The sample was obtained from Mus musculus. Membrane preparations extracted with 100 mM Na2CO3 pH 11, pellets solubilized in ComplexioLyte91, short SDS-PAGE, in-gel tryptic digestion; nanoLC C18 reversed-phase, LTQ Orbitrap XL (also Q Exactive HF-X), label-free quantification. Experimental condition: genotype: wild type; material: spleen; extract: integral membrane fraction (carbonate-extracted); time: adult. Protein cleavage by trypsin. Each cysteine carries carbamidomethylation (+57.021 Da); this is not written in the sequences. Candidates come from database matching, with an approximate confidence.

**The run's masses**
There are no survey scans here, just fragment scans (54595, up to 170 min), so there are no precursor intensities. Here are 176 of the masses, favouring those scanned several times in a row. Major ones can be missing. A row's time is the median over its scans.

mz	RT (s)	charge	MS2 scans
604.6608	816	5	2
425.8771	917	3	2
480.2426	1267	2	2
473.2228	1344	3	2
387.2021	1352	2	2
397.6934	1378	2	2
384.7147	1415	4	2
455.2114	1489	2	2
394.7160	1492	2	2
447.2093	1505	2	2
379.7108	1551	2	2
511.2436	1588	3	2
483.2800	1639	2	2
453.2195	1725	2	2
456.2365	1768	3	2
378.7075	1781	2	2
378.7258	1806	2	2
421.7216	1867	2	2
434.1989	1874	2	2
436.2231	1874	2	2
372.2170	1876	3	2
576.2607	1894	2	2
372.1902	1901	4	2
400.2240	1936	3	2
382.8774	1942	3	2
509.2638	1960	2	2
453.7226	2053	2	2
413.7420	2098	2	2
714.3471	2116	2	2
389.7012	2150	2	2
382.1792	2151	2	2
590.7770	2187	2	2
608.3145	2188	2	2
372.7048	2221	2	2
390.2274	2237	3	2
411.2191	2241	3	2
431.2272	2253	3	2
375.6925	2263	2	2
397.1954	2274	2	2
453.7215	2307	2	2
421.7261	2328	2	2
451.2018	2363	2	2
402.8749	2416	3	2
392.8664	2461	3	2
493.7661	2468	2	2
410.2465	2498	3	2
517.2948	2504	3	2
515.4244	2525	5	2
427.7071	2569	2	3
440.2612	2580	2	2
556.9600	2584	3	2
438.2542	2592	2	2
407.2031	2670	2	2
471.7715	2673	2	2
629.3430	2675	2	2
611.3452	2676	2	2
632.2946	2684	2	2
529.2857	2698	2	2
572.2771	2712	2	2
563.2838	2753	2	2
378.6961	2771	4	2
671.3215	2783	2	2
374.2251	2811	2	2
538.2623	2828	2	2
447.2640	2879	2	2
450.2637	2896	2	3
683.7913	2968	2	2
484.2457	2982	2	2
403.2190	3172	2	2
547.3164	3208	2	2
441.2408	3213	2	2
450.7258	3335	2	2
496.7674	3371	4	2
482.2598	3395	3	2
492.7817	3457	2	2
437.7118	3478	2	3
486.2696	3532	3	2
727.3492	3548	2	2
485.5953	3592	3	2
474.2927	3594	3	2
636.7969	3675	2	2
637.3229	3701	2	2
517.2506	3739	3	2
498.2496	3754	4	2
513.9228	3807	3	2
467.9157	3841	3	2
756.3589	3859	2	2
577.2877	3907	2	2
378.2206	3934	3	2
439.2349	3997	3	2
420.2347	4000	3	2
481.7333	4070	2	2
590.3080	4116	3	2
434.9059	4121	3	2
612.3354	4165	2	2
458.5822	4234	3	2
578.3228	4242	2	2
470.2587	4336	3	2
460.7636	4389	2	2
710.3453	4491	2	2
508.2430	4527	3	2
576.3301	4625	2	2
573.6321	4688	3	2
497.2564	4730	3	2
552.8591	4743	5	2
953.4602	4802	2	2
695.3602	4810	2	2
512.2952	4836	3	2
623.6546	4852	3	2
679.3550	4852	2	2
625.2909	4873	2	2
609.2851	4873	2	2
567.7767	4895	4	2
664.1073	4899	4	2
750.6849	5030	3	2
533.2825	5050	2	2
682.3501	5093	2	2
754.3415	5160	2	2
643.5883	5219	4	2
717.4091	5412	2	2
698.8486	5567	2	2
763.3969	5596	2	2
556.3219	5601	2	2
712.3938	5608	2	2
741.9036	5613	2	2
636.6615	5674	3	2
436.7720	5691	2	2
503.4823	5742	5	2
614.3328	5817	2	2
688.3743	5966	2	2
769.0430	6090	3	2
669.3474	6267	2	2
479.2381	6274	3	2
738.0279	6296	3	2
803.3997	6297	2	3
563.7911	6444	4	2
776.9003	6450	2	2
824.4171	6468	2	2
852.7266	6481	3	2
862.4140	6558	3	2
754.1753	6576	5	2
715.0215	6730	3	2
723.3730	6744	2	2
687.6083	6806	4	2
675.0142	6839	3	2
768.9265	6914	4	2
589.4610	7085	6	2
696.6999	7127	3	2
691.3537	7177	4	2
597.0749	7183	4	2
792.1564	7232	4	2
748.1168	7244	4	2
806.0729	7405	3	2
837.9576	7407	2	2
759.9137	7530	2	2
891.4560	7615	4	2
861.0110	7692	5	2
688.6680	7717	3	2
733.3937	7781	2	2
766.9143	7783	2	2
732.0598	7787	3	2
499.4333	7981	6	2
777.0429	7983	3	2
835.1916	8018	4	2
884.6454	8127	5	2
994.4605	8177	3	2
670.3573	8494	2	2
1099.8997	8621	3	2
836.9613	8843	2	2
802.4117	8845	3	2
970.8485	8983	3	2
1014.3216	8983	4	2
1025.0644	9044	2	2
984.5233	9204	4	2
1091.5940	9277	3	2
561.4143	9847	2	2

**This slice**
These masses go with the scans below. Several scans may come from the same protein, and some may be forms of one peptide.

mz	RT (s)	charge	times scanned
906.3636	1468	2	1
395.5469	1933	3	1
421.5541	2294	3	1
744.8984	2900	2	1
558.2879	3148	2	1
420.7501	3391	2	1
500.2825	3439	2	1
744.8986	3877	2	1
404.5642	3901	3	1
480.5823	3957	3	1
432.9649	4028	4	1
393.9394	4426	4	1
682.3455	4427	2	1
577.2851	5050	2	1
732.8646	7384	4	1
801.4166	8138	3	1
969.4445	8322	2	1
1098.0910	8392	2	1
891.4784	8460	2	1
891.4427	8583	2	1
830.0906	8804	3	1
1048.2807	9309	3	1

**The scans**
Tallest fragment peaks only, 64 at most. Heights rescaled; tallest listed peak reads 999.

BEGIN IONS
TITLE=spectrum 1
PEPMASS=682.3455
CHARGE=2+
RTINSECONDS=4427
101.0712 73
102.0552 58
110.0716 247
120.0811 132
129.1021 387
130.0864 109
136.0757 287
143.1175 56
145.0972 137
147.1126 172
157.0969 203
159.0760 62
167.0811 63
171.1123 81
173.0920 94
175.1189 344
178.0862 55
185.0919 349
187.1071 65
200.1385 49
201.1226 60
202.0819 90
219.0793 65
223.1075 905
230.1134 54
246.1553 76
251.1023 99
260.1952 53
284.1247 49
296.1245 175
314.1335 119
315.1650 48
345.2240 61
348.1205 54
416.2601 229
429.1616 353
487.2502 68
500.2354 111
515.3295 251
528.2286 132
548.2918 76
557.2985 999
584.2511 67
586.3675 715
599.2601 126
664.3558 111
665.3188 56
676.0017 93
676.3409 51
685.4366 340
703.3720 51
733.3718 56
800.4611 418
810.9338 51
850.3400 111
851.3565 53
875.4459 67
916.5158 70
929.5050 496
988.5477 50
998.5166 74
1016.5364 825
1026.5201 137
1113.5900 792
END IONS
Labelled peaks:
m/z 175.1189: y(1)
m/z 246.1553: y(2)
m/z 345.2240: y(3)
m/z 416.2601: y(4)
m/z 515.3295: y(5)
m/z 586.3675: y(6)
m/z 685.4366: y(7)
m/z 800.4611: y(8)
m/z 929.5050: y(9)
m/z 1016.5364: y(10)
m/z 1113.5900: y(11)
m/z 557.2985: y(11)²⁺
m/z 251.1023: b(2)
m/z 998.5166: y(10)-H2O
m/z 548.2918: y(11)-H2O²⁺
m/z 223.1075: a(2)
m/z 143.1175: internal VA-CO
m/z 157.0969: internal PS-CO
m/z 167.0811: internal PS-H2O
m/z 171.1123: internal VA
m/z 185.0919: internal PS
m/z 296.1245: internal PSE-H2O
m/z 314.1335: internal PSE
m/z 429.1616: internal PSED
m/z 528.2286: internal PSEDV
m/z 102.0552: E immonium
m/z 136.0757: Y immonium
Peptide call: SYPSEDVAVAVAR
Confidence in the match: very high
From: Sodium-coupled neutral amino acid transporter 7 (Slc38a7, Q8BWH0)

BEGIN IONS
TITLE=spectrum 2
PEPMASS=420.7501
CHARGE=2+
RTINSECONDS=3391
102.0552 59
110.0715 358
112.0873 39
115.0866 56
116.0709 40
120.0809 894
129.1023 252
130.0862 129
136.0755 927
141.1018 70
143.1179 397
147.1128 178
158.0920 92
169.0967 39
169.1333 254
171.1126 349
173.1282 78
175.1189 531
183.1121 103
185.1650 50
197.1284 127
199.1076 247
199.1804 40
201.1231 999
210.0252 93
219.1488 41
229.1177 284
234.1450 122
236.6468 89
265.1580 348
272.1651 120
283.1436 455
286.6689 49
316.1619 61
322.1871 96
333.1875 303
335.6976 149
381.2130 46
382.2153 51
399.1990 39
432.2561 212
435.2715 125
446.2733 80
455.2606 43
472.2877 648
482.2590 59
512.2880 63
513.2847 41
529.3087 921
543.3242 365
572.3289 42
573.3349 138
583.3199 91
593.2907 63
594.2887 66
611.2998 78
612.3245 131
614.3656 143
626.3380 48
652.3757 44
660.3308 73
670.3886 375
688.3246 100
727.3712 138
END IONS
Labelled peaks:
m/z 175.1189: y(1)
m/z 472.2877: y(4)
m/z 236.6468: y(4)²⁺
m/z 573.3349: y(5)
m/z 670.3886: y(6)
m/z 335.6976: y(6)²⁺
m/z 171.1126: b(2)
m/z 158.0920: y(1)-NH3
m/z 455.2606: y(4)-NH3
m/z 652.3757: y(6)-H2O
m/z 143.1179: a(2)
m/z 112.0873: R-NH3 immonium
Peptide call: GLPTPTVR
Confidence in the match: high
From: Basal cell adhesion molecule (Bcam, Q9R069)

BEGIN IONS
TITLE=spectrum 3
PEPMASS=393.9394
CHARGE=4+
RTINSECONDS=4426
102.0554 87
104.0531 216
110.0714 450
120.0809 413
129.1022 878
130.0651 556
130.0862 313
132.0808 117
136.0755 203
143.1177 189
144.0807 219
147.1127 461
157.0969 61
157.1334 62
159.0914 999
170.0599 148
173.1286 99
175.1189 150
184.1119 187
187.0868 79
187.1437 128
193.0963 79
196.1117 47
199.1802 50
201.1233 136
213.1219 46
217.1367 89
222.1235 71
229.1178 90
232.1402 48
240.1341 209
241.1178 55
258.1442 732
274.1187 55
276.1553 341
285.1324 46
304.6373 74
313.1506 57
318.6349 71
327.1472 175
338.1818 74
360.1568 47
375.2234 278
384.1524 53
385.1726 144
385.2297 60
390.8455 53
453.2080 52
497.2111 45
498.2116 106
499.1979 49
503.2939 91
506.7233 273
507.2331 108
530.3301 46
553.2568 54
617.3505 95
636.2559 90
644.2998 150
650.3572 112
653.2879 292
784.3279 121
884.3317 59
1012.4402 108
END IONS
Labelled peaks:
m/z 147.1127: y(1)
m/z 276.1553: y(2)
m/z 375.2234: y(3)
m/z 258.1442: b(2)
m/z 653.2879: b(5)
m/z 327.1472: b(5)²⁺
m/z 784.3279: b(6)
m/z 1012.4402: b(8)
m/z 506.7233: b(8)²⁺
m/z 129.1022: y(1)-H2O
m/z 130.0862: y(1)-NH3
m/z 240.1341: b(2)-H2O
m/z 241.1178: b(2)-NH3
m/z 499.1979: b(4)-NH3
m/z 636.2559: b(5)-NH3
m/z 318.6349: b(5)-NH3²⁺
m/z 384.1524: b(6)-NH3²⁺
m/z 201.1233: internal ID-CO
m/z 229.1178: internal ID
m/z 360.1568: internal MID
m/z 102.0554: E immonium
m/z 104.0531: M immonium
m/z 110.0714: H immonium
m/z 159.0914: W immonium
Peptide call: KEEEHMIDWVEK
Confidence in the match: very high
From: ATP synthase peripheral stalk subunit b, mitochondrial (Atp5pb, Q9CQQ7)

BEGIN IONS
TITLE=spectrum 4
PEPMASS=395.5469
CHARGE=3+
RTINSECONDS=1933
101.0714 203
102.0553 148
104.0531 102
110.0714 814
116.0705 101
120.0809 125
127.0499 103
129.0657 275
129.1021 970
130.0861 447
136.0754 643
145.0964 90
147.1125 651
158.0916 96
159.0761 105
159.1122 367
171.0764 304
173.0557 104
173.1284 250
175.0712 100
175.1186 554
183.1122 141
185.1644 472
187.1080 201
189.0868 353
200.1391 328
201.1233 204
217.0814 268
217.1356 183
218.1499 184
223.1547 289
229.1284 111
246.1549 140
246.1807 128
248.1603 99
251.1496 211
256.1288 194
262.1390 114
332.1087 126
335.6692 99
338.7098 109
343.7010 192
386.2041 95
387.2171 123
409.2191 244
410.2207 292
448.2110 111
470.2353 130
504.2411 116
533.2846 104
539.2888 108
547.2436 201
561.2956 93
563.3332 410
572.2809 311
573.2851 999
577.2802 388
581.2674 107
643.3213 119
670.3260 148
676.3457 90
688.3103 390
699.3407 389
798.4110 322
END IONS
Labelled peaks:
m/z 147.1125: y(1)
m/z 218.1499: y(2)
m/z 470.2353: y(4)
m/z 699.3407: y(6)
m/z 798.4110: y(7)
m/z 201.1233: b(2)
m/z 129.1021: y(1)-H2O
m/z 130.0861: y(1)-NH3
m/z 200.1391: y(2)-H2O
m/z 581.2674: y(5)-NH3
m/z 183.1122: b(2)-H2O
m/z 173.1284: a(2)
m/z 101.0714: Q immonium
m/z 110.0714: H immonium
Peptide call: LSSVVTQHDAK
Confidence in the match: very high
From: Tyrosine--tRNA ligase, cytoplasmic (Yars1, Q91WQ3)

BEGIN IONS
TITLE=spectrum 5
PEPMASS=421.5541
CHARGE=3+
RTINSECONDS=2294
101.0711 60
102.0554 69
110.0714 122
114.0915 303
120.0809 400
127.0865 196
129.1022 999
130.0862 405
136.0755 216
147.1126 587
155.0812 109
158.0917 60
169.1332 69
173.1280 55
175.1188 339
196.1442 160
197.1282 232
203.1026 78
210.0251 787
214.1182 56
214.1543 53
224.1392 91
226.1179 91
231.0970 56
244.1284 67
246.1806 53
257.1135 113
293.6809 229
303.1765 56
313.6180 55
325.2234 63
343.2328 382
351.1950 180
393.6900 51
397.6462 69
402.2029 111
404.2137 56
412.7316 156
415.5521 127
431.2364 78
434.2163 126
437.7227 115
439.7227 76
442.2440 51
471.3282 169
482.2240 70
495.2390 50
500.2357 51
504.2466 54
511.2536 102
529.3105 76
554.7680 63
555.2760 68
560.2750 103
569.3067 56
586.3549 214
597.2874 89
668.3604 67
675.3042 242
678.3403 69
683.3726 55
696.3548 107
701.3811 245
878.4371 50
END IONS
Labelled peaks:
m/z 175.1188: y(1)
m/z 303.1765: y(2)
m/z 431.2364: y(3)
m/z 560.2750: y(4)
m/z 675.3042: y(5)
m/z 402.2029: y(6)²⁺
m/z 437.7227: y(7)²⁺
m/z 511.2536: y(8)²⁺
m/z 158.0917: y(1)-NH3
m/z 393.6900: y(6)-NH3²⁺
m/z 224.1392: b(2)-H2O
m/z 442.2440: b(4)-H2O
m/z 101.0711: a(1)
m/z 214.1543: a(2)
m/z 415.5521: precursor-H2O³⁺
m/z 102.0554: E immonium
m/z 120.0809: F immonium
Peptide call: QLFAKDEQQR
Confidence in the match: very high
From: Complex I assembly factor TIMMDC1, mitochondrial (Timmdc1, Q8BUY5)

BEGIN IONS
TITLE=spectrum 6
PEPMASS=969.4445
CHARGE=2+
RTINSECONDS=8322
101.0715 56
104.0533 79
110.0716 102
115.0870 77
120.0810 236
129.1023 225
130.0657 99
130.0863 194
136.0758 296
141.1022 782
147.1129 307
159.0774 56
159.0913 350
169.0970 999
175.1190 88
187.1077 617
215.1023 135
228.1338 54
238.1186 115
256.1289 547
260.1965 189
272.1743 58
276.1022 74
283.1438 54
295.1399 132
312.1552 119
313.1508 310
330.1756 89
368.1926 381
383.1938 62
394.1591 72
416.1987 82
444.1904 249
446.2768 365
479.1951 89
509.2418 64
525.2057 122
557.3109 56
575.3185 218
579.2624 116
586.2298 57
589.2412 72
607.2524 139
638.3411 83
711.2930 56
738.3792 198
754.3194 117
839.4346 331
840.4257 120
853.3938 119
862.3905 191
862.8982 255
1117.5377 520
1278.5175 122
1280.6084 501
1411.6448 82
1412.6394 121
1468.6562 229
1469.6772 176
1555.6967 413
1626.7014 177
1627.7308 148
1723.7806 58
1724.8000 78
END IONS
Labelled peaks:
m/z 147.1129: y(1)
m/z 260.1965: y(2)
m/z 446.2768: y(3)
m/z 575.3185: y(4)
m/z 738.3792: y(5)
m/z 839.4346: y(6)
m/z 1117.5377: y(8)
m/z 1280.6084: y(9)
m/z 1411.6448: y(10)
m/z 1468.6562: y(11)
m/z 1555.6967: y(12)
m/z 1723.7806: y(14)
m/z 862.3905: y(14)²⁺
m/z 215.1023: b(2)
m/z 312.1552: b(3)
m/z 383.1938: b(4)
m/z 129.1023: y(1)-H2O
m/z 130.0863: y(1)-NH3
m/z 557.3109: y(4)-H2O
m/z 853.3938: y(14)-H2O²⁺
m/z 509.2418: b(6)-H2O
m/z 187.1077: a(2)
m/z 141.1022: internal PA-CO
m/z 159.0774: internal AS
m/z 169.0970: internal PA
m/z 238.1186: internal PAS-H2O
m/z 256.1289: internal PAS
m/z 276.1022: internal SGM
m/z 313.1508: internal PASG
m/z 394.1591: internal TYE
m/z 444.1904: internal PASGM
m/z 479.1951: internal YEW
m/z 607.2524: internal PASGMY
m/z 104.0533: M immonium
m/z 120.0810: F immonium
m/z 136.0758: Y immonium
m/z 159.0913: W immonium
m/z 862.8982: y(14)²⁺ iso1
m/z 1412.6394: y(10) iso1
Peptide call: DVPASGMYFMTYEWLK
Confidence in the match: very high
From: Mitochondrial carnitine/acylcarnitine carrier protein (Slc25a20, Q9Z2Z6)

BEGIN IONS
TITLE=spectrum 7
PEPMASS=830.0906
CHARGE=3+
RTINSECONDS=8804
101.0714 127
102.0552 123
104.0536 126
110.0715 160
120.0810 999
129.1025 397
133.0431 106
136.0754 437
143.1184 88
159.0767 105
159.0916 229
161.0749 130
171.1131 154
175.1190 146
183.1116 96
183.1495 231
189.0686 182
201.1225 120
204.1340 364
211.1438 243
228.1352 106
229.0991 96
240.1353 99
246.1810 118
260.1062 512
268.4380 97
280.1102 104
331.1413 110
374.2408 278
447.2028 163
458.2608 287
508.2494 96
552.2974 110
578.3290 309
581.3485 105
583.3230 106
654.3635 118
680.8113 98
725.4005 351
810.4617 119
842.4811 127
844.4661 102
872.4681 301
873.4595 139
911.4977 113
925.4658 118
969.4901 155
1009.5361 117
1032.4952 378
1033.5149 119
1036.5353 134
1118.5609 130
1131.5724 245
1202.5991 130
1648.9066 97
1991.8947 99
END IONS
Labelled peaks:
m/z 204.1340: y(2)
m/z 374.2408: y(4)
m/z 578.3290: y(6)
m/z 725.4005: y(7)
m/z 872.4681: y(8)
m/z 1032.4952: y(9)
m/z 1131.5724: y(10)
m/z 1202.5991: y(11)
m/z 189.0686: b(2)
m/z 260.1062: b(3)
m/z 331.1413: b(4)
m/z 654.3635: b(7)
m/z 810.4617: b(9)
m/z 911.4977: b(10)
m/z 129.1025: y(1)-H2O
m/z 161.0749: a(2)
m/z 143.1184: internal IG-CO
m/z 171.1131: internal IG
m/z 183.1116: internal VT-H2O
m/z 183.1495: internal PI-CO
m/z 201.1225: internal VT
m/z 211.1438: internal PI
m/z 228.1352: internal GLG
m/z 229.0991: internal PM
m/z 240.1353: internal AAP
m/z 447.2028: internal PMFA
m/z 104.0536: M immonium
m/z 120.0810: F immonium
m/z 133.0431: C(cam) immonium
Peptide call: GMAAPIIGVTPMFAVCFFGFGLGK
Confidence in the match: very high
From: Mitochondrial carnitine/acylcarnitine carrier protein (Slc25a20, Q9Z2Z6)

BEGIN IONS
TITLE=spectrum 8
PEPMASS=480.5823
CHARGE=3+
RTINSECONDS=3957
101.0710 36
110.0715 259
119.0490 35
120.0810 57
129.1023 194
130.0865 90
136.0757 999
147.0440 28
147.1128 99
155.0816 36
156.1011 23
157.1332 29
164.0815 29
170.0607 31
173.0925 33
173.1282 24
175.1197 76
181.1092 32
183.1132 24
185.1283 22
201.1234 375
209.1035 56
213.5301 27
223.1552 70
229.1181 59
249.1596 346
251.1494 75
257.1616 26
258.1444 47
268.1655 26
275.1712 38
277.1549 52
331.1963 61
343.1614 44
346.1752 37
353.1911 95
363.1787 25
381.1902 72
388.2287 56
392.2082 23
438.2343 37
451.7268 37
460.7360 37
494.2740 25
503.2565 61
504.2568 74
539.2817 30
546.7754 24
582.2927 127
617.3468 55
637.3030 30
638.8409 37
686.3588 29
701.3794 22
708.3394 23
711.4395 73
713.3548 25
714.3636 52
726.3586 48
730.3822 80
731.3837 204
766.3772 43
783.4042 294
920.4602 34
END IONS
Labelled peaks:
m/z 147.1128: y(1)
m/z 275.1712: y(2)
m/z 438.2343: y(3)
m/z 539.2817: y(4)
m/z 686.3588: y(5)
m/z 783.4042: y(6)
m/z 392.2082: y(6)²⁺
m/z 920.4602: y(7)
m/z 460.7360: y(7)²⁺
m/z 546.7754: y(9)²⁺
m/z 582.2927: y(10)²⁺
m/z 638.8409: y(11)²⁺
m/z 277.1549: b(2)
m/z 129.1023: y(1)-H2O
m/z 130.0865: y(1)-NH3
m/z 257.1616: y(2)-H2O
m/z 258.1444: y(2)-NH3
m/z 766.3772: y(6)-NH3
m/z 451.7268: y(7)-H2O²⁺
m/z 249.1596: a(2)
m/z 155.0816: internal AT-H2O
m/z 157.1332: internal LA-CO
m/z 173.0925: internal AT
m/z 181.1092: internal AH-CO
m/z 185.1283: internal LA
m/z 209.1035: internal AH
m/z 346.1752: internal PFT
m/z 381.1902: internal ATAH
m/z 101.0710: Q immonium
m/z 110.0715: H immonium
m/z 120.0810: F immonium
m/z 136.0757: Y immonium
Peptide call: YLATAHPFTYQK
Confidence in the match: very high
From: Proteinase-activated receptor 3 (F2rl2, O08675)

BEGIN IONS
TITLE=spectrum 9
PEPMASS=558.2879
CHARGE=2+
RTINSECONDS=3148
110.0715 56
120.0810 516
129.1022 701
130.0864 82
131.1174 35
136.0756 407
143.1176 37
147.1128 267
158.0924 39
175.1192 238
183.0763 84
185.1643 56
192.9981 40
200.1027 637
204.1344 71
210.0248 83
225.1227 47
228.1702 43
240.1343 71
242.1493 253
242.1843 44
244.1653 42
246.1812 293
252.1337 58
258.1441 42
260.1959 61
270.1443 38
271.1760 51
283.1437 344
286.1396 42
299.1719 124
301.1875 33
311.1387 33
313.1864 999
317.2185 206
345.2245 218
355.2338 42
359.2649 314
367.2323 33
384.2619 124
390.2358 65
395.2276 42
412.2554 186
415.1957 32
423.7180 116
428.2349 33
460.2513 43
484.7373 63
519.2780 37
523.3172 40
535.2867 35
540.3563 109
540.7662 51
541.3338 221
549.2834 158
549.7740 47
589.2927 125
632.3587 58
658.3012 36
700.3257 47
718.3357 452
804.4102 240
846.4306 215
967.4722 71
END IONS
Labelled peaks:
m/z 175.1192: y(1)
m/z 345.2245: y(3)
m/z 460.2513: y(4)
m/z 589.2927: y(5)
m/z 718.3357: y(6)
m/z 846.4306: y(7)
m/z 423.7180: y(7)²⁺
m/z 270.1443: b(2)
m/z 158.0924: y(1)-NH3
m/z 271.1760: y(2)-NH3
m/z 700.3257: y(6)-H2O
m/z 252.1337: b(2)-H2O
m/z 242.1493: a(2)
m/z 549.2834: precursor-H2O²⁺
m/z 549.7740: precursor-NH3²⁺
m/z 286.1396: internal DGL
Peptide call: (+27.99)-QLKEEDGLR
Confidence in the match: moderate
From: Vesicle-associated membrane protein-associated protein B (Vapb, Q9QY76), if the peptide is right

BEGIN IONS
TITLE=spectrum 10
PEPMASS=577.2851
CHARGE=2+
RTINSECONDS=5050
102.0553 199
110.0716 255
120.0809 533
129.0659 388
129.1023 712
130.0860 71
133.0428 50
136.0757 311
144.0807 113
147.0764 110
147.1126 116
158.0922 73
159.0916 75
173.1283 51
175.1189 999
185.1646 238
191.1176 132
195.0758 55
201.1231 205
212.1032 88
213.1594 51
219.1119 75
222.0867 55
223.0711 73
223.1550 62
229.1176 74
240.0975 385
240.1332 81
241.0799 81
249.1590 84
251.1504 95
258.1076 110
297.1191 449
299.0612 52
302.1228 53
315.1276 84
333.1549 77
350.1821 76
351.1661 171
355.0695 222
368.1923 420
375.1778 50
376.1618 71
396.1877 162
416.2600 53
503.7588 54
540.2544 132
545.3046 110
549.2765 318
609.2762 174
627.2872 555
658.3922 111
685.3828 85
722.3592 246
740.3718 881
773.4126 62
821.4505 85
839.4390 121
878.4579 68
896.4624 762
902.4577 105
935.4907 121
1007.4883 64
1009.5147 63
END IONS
Labelled peaks: none made
Peptide call: unidentified

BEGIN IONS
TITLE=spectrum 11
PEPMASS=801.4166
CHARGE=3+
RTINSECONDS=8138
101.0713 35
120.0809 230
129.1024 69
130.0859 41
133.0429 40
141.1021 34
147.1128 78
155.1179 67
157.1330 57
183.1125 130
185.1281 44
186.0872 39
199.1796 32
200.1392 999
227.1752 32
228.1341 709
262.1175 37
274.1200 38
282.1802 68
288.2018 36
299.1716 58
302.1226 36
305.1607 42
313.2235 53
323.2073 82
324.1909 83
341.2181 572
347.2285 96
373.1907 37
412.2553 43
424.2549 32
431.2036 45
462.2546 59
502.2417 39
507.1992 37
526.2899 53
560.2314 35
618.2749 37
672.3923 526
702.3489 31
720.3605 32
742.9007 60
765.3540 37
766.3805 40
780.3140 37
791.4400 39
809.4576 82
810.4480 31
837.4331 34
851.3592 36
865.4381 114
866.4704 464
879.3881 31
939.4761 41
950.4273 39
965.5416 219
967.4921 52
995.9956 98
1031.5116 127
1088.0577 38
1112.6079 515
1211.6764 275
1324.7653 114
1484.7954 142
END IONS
Labelled peaks:
m/z 147.1128: y(1)
m/z 347.2285: y(3)
m/z 462.2546: y(4)
m/z 672.3923: y(6)
m/z 809.4576: y(7)
m/z 866.4704: y(8)
m/z 965.5416: y(9)
m/z 1112.6079: y(10)
m/z 1211.6764: y(11)
m/z 1324.7653: y(12)
m/z 1484.7954: y(13)
m/z 742.9007: y(13)²⁺
m/z 865.4381: y(16)²⁺
m/z 967.4921: y(18)²⁺
m/z 995.9956: y(19)²⁺
m/z 1031.5116: y(20)²⁺
m/z 1088.0577: y(21)²⁺
m/z 228.1341: b(2)
m/z 341.2181: b(3)
m/z 412.2553: b(4)
m/z 129.1024: y(1)-H2O
m/z 130.0859: y(1)-NH3
m/z 791.4400: y(7)-H2O
m/z 323.2073: b(3)-H2O
m/z 324.1909: b(3)-NH3
m/z 200.1392: a(2)
m/z 313.2235: a(3)
m/z 157.1330: internal LA-CO
m/z 185.1281: internal LA
m/z 186.0872: internal AGG
m/z 199.1796: internal LL-CO
m/z 227.1752: internal LL
m/z 262.1175: internal GGF
m/z 274.1200: internal CL
m/z 299.1716: internal LAGG
m/z 373.1907: internal CLV
m/z 526.2899: internal PLDTV
m/z 120.0809: F immonium
m/z 133.0429: C(cam) immonium
Peptide call: NLLAGGFGGMCLVFVGHPLDTVK
Confidence in the match: very high
From: Mitochondrial carnitine/acylcarnitine carrier protein (Slc25a20, Q9Z2Z6)

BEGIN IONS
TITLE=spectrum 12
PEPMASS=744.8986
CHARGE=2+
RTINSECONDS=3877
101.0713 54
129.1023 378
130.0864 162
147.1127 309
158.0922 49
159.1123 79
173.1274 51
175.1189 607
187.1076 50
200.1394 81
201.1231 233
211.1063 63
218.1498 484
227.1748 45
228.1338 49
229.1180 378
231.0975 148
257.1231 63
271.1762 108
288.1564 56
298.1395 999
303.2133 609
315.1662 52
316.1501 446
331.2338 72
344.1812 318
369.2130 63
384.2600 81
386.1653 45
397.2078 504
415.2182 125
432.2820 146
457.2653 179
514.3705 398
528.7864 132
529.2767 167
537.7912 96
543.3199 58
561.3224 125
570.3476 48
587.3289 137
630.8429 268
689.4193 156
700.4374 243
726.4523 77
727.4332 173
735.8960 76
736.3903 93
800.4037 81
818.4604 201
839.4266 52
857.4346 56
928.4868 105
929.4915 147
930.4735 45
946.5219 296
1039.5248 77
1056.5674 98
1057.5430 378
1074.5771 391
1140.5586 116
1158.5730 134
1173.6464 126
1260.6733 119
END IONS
Labelled peaks:
m/z 147.1127: y(1)
m/z 218.1498: y(2)
m/z 331.2338: y(3)
m/z 432.2820: y(4)
m/z 561.3224: y(5)
m/z 689.4193: y(6)
m/z 818.4604: y(7)
m/z 946.5219: y(8)
m/z 1074.5771: y(9)
m/z 537.7912: y(9)²⁺
m/z 1173.6464: y(10)
m/z 587.3289: y(10)²⁺
m/z 1260.6733: y(11)
m/z 630.8429: y(11)²⁺
m/z 229.1180: b(2)
m/z 316.1501: b(3)
m/z 415.2182: b(4)
m/z 1158.5730: b(10)
m/z 129.1023: y(1)-H2O
m/z 130.0864: y(1)-NH3
m/z 200.1394: y(2)-H2O
m/z 929.4915: y(8)-NH3
m/z 1056.5674: y(9)-H2O
m/z 1057.5430: y(9)-NH3
m/z 528.7864: y(9)-H2O²⁺
m/z 529.2767: y(9)-NH3²⁺
m/z 211.1063: b(2)-H2O
m/z 298.1395: b(3)-H2O
m/z 397.2078: b(4)-H2O
m/z 1140.5586: b(10)-H2O
m/z 201.1231: a(2)
m/z 288.1564: a(3)
m/z 735.8960: precursor-H2O²⁺
m/z 736.3903: precursor-NH3²⁺
m/z 159.1123: internal SV-CO
m/z 187.1076: internal SV
m/z 228.1338: internal VQ
m/z 231.0975: internal ET
m/z 257.1231: internal QQ
m/z 315.1662: internal SVQ
m/z 344.1812: internal ETI
m/z 386.1653: internal QQE
m/z 101.0713: Q immonium
Peptide call: (+27.99)-SISVQQEKETIAK
Confidence in the match: high
From: ATP synthase peripheral stalk subunit b, mitochondrial (Atp5pb, Q9CQQ7)

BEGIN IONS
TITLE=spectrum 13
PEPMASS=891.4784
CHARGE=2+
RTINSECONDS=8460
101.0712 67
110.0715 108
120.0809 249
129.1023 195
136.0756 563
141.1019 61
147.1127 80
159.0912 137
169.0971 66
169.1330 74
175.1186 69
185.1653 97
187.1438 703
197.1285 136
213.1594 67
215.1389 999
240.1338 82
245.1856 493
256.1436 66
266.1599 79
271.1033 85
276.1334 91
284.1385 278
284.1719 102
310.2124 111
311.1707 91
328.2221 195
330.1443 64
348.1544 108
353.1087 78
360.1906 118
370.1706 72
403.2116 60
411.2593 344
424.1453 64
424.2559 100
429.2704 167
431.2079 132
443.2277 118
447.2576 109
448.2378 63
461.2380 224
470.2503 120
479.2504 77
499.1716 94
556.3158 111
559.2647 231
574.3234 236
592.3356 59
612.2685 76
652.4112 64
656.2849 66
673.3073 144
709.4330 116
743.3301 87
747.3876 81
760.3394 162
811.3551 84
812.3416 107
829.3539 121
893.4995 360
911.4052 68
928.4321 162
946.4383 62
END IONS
Labelled peaks:
m/z 245.1856: y(2)
m/z 215.1389: b(2)
m/z 328.2221: b(3)
m/z 429.2704: b(4)
m/z 592.3356: b(5)
m/z 197.1285: b(2)-H2O
m/z 310.2124: b(3)-H2O
m/z 411.2593: b(4)-H2O
m/z 574.3234: b(5)-H2O
m/z 187.1438: a(2)
m/z 185.1653: internal VI-CO
m/z 213.1594: internal VI
m/z 256.1436: internal PW-CO
m/z 276.1334: internal FQ
m/z 284.1385: internal PW
m/z 431.2079: internal PWF
m/z 559.2647: internal PWFQ
m/z 673.3073: internal PWFQN
m/z 760.3394: internal PWFQNS
m/z 101.0712: Q immonium
m/z 120.0809: F immonium
m/z 136.0756: Y immonium
m/z 159.0912: W immonium
Peptide call: TIITYPWFQNSSVIL
Confidence in the match: moderate
From: Guanine nucleotide-binding protein G(q) subunit alpha (Gnaq, P21279) (or a close relative), if the peptide is right

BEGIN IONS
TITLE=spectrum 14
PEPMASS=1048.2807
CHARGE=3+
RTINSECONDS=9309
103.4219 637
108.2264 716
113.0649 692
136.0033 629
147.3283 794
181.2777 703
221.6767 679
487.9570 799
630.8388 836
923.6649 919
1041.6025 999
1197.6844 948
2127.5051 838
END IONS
Labelled peaks:
m/z 1041.6025: y(9)
m/z 1197.6844: y(11)
Peptide call: SSLSTQVIPAIYILLFVVGVPANIVTLWK isolated at M+1
Confidence in the match: low
From: Proteinase-activated receptor 3 (F2rl2, O08675), if the peptide is right

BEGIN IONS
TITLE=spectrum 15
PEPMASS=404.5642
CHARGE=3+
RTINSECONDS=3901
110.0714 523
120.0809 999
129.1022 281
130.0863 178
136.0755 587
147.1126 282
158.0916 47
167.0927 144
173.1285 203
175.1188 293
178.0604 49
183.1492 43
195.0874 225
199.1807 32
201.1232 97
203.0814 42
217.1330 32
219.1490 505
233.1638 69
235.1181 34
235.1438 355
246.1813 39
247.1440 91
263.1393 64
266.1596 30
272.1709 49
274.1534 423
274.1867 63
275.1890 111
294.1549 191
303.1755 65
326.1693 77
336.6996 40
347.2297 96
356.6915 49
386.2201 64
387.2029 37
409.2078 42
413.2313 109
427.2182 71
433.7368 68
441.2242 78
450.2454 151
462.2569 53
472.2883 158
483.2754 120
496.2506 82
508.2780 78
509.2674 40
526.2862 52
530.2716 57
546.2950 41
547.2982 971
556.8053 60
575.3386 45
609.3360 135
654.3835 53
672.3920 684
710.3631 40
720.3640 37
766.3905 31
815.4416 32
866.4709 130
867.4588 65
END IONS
Against scan 11, this peptide measures about 1190.56 Da lighter. Shared peaks include that scan's y(1), y(3), y(4), y(6) and y(8).
Labelled peaks:
m/z 147.1126: y(1)
m/z 246.1813: y(2)
m/z 347.2297: y(3)
m/z 462.2569: y(4)
m/z 575.3386: y(5)
m/z 672.3920: y(6)
m/z 336.6996: y(6)²⁺
m/z 866.4709: y(8)
m/z 433.7368: y(8)²⁺
m/z 483.2754: y(9)²⁺
m/z 556.8053: y(10)²⁺
m/z 247.1440: b(2)
m/z 129.1022: y(1)-H2O
m/z 130.0863: y(1)-NH3
m/z 654.3835: y(6)-H2O
m/z 219.1490: a(2)
m/z 294.1549: internal VGH
m/z 326.1693: internal PLD
m/z 427.2182: internal PLDT
m/z 441.2242: internal FVGH
m/z 526.2862: internal PLDTV
m/z 110.0714: H immonium
m/z 120.0809: F immonium
Peptide call: VFVGHPLDTVK
Confidence in the match: very high
From: Mitochondrial carnitine/acylcarnitine carrier protein (Slc25a20, Q9Z2Z6)

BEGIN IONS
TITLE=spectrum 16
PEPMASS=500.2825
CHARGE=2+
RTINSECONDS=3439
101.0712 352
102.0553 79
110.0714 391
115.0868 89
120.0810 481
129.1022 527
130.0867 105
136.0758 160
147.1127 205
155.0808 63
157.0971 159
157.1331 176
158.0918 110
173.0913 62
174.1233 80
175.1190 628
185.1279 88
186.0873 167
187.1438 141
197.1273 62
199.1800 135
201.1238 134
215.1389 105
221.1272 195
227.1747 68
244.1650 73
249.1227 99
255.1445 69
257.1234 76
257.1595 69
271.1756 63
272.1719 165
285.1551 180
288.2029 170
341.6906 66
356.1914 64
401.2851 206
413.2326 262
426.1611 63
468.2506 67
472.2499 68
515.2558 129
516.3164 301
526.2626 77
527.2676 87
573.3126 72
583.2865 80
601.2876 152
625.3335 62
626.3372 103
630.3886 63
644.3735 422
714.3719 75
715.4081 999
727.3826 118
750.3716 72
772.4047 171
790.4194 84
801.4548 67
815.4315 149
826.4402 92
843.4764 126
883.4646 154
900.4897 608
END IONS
Labelled peaks:
m/z 175.1190: y(1)
m/z 288.2029: y(2)
m/z 401.2851: y(3)
m/z 516.3164: y(4)
m/z 644.3735: y(5)
m/z 715.4081: y(6)
m/z 843.4764: y(7)
m/z 900.4897: y(8)
m/z 157.0971: b(2)
m/z 285.1551: b(3)
m/z 356.1914: b(4)
m/z 158.0918: y(1)-NH3
m/z 271.1756: y(2)-NH3
m/z 826.4402: y(7)-NH3
m/z 413.2326: y(7)-H2O²⁺
m/z 883.4646: y(8)-NH3
m/z 129.1022: a(2)
m/z 257.1595: a(3)
m/z 186.0873: internal GQ
m/z 199.1800: internal IL-CO
m/z 227.1747: internal IL
m/z 257.1234: internal GQA
m/z 101.0712: Q immonium
Peptide call: VGQAQDILR
Confidence in the match: very high
From: Docking protein 1 (Dok1, P97465)

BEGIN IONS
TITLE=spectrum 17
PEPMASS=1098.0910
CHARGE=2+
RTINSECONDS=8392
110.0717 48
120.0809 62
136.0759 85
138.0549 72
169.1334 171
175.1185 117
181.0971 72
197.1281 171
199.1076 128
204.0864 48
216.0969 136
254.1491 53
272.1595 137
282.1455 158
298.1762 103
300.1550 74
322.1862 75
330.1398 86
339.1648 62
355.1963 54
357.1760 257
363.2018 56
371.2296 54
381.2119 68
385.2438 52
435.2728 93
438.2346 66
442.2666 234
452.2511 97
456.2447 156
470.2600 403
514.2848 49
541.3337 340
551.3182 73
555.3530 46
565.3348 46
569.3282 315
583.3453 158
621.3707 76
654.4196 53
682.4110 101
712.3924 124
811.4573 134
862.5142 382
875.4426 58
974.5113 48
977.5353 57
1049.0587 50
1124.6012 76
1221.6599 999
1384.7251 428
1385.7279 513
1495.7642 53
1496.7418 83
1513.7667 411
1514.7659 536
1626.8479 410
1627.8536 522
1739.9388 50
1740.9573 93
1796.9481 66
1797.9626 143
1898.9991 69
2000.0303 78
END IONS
Labelled peaks:
m/z 175.1185: y(1)
m/z 322.1862: y(2)
m/z 435.2728: y(3)
m/z 621.3707: y(5)
m/z 862.5142: y(7)
m/z 977.5353: y(8)
m/z 1124.6012: y(9)
m/z 1221.6599: y(10)
m/z 1384.7251: y(11)
m/z 1513.7667: y(12)
m/z 1626.8479: y(13)
m/z 1739.9388: y(14)
m/z 1796.9481: y(15)
m/z 197.1281: b(2)
m/z 298.1762: b(3)
m/z 456.2447: b(5)
m/z 569.3282: b(6)
m/z 682.4110: b(7)
m/z 811.4573: b(8)
m/z 974.5113: b(9)
m/z 1495.7642: y(12)-H2O
m/z 1496.7418: y(12)-NH3
m/z 381.2119: b(4)-H2O
m/z 438.2346: b(5)-H2O
m/z 551.3182: b(6)-H2O
m/z 169.1334: a(2)
m/z 541.3337: a(6)
m/z 654.4196: a(7)
m/z 181.0971: internal PT-H2O
m/z 199.1076: internal PT
m/z 216.0969: internal QS
m/z 254.1491: internal TGI-H2O
m/z 272.1595: internal TGI
m/z 282.1455: internal PTT-H2O
m/z 300.1550: internal PTT
m/z 357.1760: internal DLQ
m/z 385.2438: internal TGII
m/z 470.2600: internal PTTGI
m/z 583.3453: internal PTTGII
m/z 120.0809: F immonium
m/z 136.0759: Y immonium
m/z 1385.7279: y(11) iso1
m/z 1514.7659: y(12) iso1
m/z 1627.8536: y(13) iso1
Peptide call: VPTTGIIEYPFDLQSVIFR
Confidence in the match: very high
From: Guanine nucleotide-binding protein G(q) subunit alpha (Gnaq, P21279)

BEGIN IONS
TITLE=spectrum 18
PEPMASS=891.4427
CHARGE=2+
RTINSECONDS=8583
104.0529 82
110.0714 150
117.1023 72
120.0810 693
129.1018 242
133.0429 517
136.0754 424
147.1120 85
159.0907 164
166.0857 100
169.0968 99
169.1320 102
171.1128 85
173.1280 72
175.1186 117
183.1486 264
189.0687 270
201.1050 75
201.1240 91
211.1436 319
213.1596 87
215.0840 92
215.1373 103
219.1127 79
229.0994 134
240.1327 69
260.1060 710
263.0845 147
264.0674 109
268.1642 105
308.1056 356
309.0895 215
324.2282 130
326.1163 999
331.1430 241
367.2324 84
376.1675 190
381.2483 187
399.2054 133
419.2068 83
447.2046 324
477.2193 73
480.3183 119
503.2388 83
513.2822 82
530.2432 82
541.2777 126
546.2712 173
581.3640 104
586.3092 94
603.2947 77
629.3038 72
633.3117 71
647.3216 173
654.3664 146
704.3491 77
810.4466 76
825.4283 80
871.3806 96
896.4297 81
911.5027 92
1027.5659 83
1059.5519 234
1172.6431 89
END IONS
Against scan 7, the neutral mass is about 706.38 Da lighter. Shared peaks include scan 7's b(2), b(3), b(4), b(7), b(9) and b(10). Moved by the same mass: scan 7's y(8) to 166.0857 (y(1) here), y(9) to 326.1163 (y(2) here).
Labelled peaks:
m/z 166.0857: y(1)
m/z 326.1163: y(2)
m/z 871.3806: y(7)
m/z 189.0687: b(2)
m/z 260.1060: b(3)
m/z 331.1430: b(4)
m/z 541.2777: b(6)
m/z 654.3664: b(7)
m/z 810.4466: b(9)
m/z 911.5027: b(10)
m/z 308.1056: y(2)-H2O
m/z 513.2822: a(6)
m/z 240.1327: internal AAP
m/z 324.2282: internal PII
m/z 376.1675: internal PMF
m/z 381.2483: internal PIIG
m/z 447.2046: internal PMFA
m/z 477.2193: internal TPMF
m/z 480.3183: internal PIIGV
m/z 546.2712: internal PMFAV
m/z 581.3640: internal PIIGVT
m/z 104.0529: M immonium
m/z 120.0810: F immonium
m/z 133.0429: C(cam) immonium
Peptide call: GMAAPIIGVTPMFAVCF
Confidence in the match: very high
From: Mitochondrial carnitine/acylcarnitine carrier protein (Slc25a20, Q9Z2Z6)

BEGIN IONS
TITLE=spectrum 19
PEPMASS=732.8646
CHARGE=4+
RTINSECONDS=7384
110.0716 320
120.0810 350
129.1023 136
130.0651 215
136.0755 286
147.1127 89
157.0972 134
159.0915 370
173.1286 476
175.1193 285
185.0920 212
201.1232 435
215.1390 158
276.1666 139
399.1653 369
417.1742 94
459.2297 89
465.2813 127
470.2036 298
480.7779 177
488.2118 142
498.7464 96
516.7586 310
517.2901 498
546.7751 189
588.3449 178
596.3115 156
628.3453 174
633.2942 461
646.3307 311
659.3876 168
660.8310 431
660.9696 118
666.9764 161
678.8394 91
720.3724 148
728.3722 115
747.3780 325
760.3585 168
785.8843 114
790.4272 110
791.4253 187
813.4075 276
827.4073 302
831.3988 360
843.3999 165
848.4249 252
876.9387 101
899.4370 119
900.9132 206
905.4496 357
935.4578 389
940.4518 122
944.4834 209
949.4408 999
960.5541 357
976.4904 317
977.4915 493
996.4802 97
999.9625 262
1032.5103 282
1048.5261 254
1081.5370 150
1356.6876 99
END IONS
Labelled peaks:
m/z 175.1193: y(1)
m/z 517.2901: y(4)
m/z 646.3307: y(5)
m/z 747.3780: y(6)
m/z 848.4249: y(7)
m/z 935.4578: y(8)
m/z 1032.5103: y(9)
m/z 516.7586: y(9)²⁺
m/z 215.1390: b(2)
m/z 465.2813: b(4)
m/z 628.3453: b(5)
m/z 546.7751: b(9)²⁺
m/z 596.3115: b(10)²⁺
m/z 660.8310: b(11)²⁺
m/z 827.4073: b(13)²⁺
m/z 876.9387: b(14)²⁺
m/z 905.4496: b(15)²⁺
m/z 831.3988: y(7)-NH3
m/z 459.2297: y(8)-H2O²⁺
m/z 129.1023: internal VG-CO
m/z 157.0972: internal VG
m/z 185.0920: internal SP
m/z 110.0716: H immonium
m/z 120.0810: F immonium
m/z 136.0755: Y immonium
m/z 159.0915: W immonium
Peptide call: LTLHYPTEHVEFWVGSPSTTEGWVR
Confidence in the match: very high
From: Basal cell adhesion molecule (Bcam, Q9R069)

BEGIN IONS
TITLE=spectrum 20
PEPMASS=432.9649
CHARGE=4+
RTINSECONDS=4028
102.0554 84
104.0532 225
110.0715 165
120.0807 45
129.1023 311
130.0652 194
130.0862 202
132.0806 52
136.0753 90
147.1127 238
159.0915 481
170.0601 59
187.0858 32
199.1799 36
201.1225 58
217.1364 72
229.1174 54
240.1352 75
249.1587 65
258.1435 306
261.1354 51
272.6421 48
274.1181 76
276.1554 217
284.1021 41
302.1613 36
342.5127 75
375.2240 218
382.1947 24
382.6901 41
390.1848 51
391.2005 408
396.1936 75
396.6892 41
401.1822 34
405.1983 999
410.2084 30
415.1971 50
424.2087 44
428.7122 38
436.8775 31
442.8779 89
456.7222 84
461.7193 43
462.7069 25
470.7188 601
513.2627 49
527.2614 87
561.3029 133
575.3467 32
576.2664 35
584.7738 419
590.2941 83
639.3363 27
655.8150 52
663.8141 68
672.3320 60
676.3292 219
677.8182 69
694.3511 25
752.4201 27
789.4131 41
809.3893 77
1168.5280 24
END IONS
Compared with scan 3, the neutral mass is about 156.10 Da heavier. Shared peaks include that scan's y(1), y(2) and y(3). Shifted by that mass, divided by the ion's charge: scan 3's b(5) to 809.3893 (b(6) here), b(5)²⁺ to 405.1983 (b(6)²⁺ here), b(8)²⁺ to 584.7738 (b(9)²⁺ here).
Labelled peaks:
m/z 147.1127: y(1)
m/z 276.1554: y(2)
m/z 375.2240: y(3)
m/z 561.3029: y(4)
m/z 676.3292: y(5)
m/z 789.4131: y(6)
m/z 396.1936: y(9)³⁺
m/z 672.3320: b(5)
m/z 809.3893: b(6)
m/z 405.1983: b(6)²⁺
m/z 470.7188: b(7)²⁺
m/z 527.2614: b(8)²⁺
m/z 584.7738: b(9)²⁺
m/z 390.1848: b(9)³⁺
m/z 677.8182: b(10)²⁺
m/z 129.1023: y(1)-H2O
m/z 130.0862: y(1)-NH3
m/z 258.1435: y(2)-H2O
m/z 272.6421: y(4)-NH3²⁺
m/z 396.6892: b(6)-NH3²⁺
m/z 576.2664: b(9)-NH3²⁺
m/z 428.7122: precursor-NH3⁴⁺
m/z 201.1225: internal ID-CO
m/z 229.1174: internal ID
m/z 401.1822: internal DWV
m/z 415.1971: internal IDW
m/z 102.0554: E immonium
m/z 104.0532: M immonium
m/z 110.0715: H immonium
m/z 159.0915: W immonium
Peptide call: RKEEEHMIDWVEK
Confidence in the match: very high
From: ATP synthase peripheral stalk subunit b, mitochondrial (Atp5pb, Q9CQQ7)

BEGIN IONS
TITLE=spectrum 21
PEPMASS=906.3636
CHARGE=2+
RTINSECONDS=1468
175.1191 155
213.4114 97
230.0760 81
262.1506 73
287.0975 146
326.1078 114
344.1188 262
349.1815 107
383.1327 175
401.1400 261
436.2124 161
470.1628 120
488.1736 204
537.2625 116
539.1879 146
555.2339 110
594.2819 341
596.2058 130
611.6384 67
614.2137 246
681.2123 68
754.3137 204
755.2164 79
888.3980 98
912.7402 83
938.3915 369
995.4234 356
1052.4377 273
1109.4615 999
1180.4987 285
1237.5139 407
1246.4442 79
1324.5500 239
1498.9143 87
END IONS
Labelled peaks: none made
Peptide call: not identified

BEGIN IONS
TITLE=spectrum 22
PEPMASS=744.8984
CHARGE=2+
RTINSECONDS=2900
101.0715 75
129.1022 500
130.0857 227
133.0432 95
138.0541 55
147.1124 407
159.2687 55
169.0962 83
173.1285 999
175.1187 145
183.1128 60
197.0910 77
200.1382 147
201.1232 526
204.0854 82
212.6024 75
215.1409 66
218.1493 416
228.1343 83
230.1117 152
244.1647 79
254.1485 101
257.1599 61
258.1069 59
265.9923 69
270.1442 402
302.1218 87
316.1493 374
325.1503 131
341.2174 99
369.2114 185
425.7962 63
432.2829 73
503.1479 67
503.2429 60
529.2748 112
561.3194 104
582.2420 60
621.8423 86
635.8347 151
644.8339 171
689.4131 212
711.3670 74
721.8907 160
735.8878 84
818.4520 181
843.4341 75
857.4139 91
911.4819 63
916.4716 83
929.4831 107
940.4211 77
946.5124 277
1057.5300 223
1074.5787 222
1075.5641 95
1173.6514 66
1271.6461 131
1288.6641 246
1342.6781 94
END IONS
Same precursor as scan 12, but 16 min earlier. A modification may sit on another residue here, which would move the fragments between the two sites. The peaks in common include scan 12's y(2), y(4), y(5), y(6), y(7), y(8), y(9) and y(10).
Labelled peaks:
m/z 147.1124: y(1)
m/z 218.1493: y(2)
m/z 432.2829: y(4)
m/z 561.3194: y(5)
m/z 689.4131: y(6)
m/z 818.4520: y(7)
m/z 946.5124: y(8)
m/z 1074.5787: y(9)
m/z 1173.6514: y(10)
m/z 1288.6641: y(11)
m/z 644.8339: y(11)²⁺
m/z 201.1232: b(2)
m/z 316.1493: b(3)
m/z 1057.5300: b(9)
m/z 1271.6461: b(11)
m/z 1342.6781: b(12)
m/z 129.1022: y(1)-H2O
m/z 130.0857: y(1)-NH3
m/z 200.1382: y(2)-H2O
m/z 929.4831: y(8)-NH3
m/z 529.2748: y(9)-NH3²⁺
m/z 635.8347: y(11)-H2O²⁺
m/z 183.1128: b(2)-H2O
m/z 173.1285: a(2)
m/z 735.8878: precursor-H2O²⁺
m/z 228.1343: internal VQ
m/z 230.1117: internal QE-CO
m/z 258.1069: internal QE
m/z 101.0715: Q immonium
Peptide call: SIS(+27.99)VQQEKETIAK
Confidence in the match: high
From: ATP synthase peripheral stalk subunit b, mitochondrial (Atp5pb, Q9CQQ7)

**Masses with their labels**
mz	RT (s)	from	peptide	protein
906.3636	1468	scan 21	unassigned	-
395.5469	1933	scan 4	LSSVVTQHDAK	Yars1
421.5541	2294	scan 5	QLFAKDEQQR	Timmdc1
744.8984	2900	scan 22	SIS(+27.99)VQQEKETIAK	Atp5pb
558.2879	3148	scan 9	(+27.99)-QLKEEDGLR (uncertain)	Vapb, if the peptide is right
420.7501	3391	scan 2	GLPTPTVR	Bcam
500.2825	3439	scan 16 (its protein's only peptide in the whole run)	VGQAQDILR	Dok1 (rests on one peptide)
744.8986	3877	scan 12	(+27.99)-SISVQQEKETIAK	Atp5pb
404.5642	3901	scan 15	VFVGHPLDTVK	Slc25a20
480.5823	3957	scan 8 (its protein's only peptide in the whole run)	YLATAHPFTYQK	F2rl2 (rests on one peptide)
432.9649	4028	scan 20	RKEEEHMIDWVEK	Atp5pb
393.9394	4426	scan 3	KEEEHMIDWVEK	Atp5pb
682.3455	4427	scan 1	SYPSEDVAVAVAR	Slc38a7
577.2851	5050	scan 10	unassigned	-
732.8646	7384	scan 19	LTLHYPTEHVEFWVGSPSTTEGWVR	Bcam
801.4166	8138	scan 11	NLLAGGFGGMCLVFVGHPLDTVK	Slc25a20
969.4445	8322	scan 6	DVPASGMYFMTYEWLK	Slc25a20
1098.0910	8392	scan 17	VPTTGIIEYPFDLQSVIFR	Gnaq
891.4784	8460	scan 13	TIITYPWFQNSSVIL (uncertain)	Gnaq (or a close relative), if the peptide is right
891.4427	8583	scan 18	GMAAPIIGVTPMFAVCF	Slc25a20
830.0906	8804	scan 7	GMAAPIIGVTPMFAVCFFGFGLGK	Slc25a20
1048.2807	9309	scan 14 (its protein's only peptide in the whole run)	SSLSTQVIPAIYILLFVVGVPANIVTLWK isolated at M+1 (uncertain)	F2rl2, if the peptide is right (rests on one peptide)

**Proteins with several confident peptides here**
- Scans 2 and 19: 2 peptides of Basal cell adhesion molecule (Bcam, Q9R069). These scans cover residues 251-275 and 382-389 of its 622 residues.
- Scans 3, 12, 20 and 22: 3 peptides of ATP synthase peripheral stalk subunit b, mitochondrial (Atp5pb, Q9CQQ7). These scans cover residues 209-221 and 226-238 of its 256 residues.
- Scans 6, 7, 11, 15 and 18: 5 peptides of Mitochondrial carnitine/acylcarnitine carrier protein (Slc25a20, Q9Z2Z6). These scans cover residues 13-35, 74-97 and 179-194 of its 301 residues.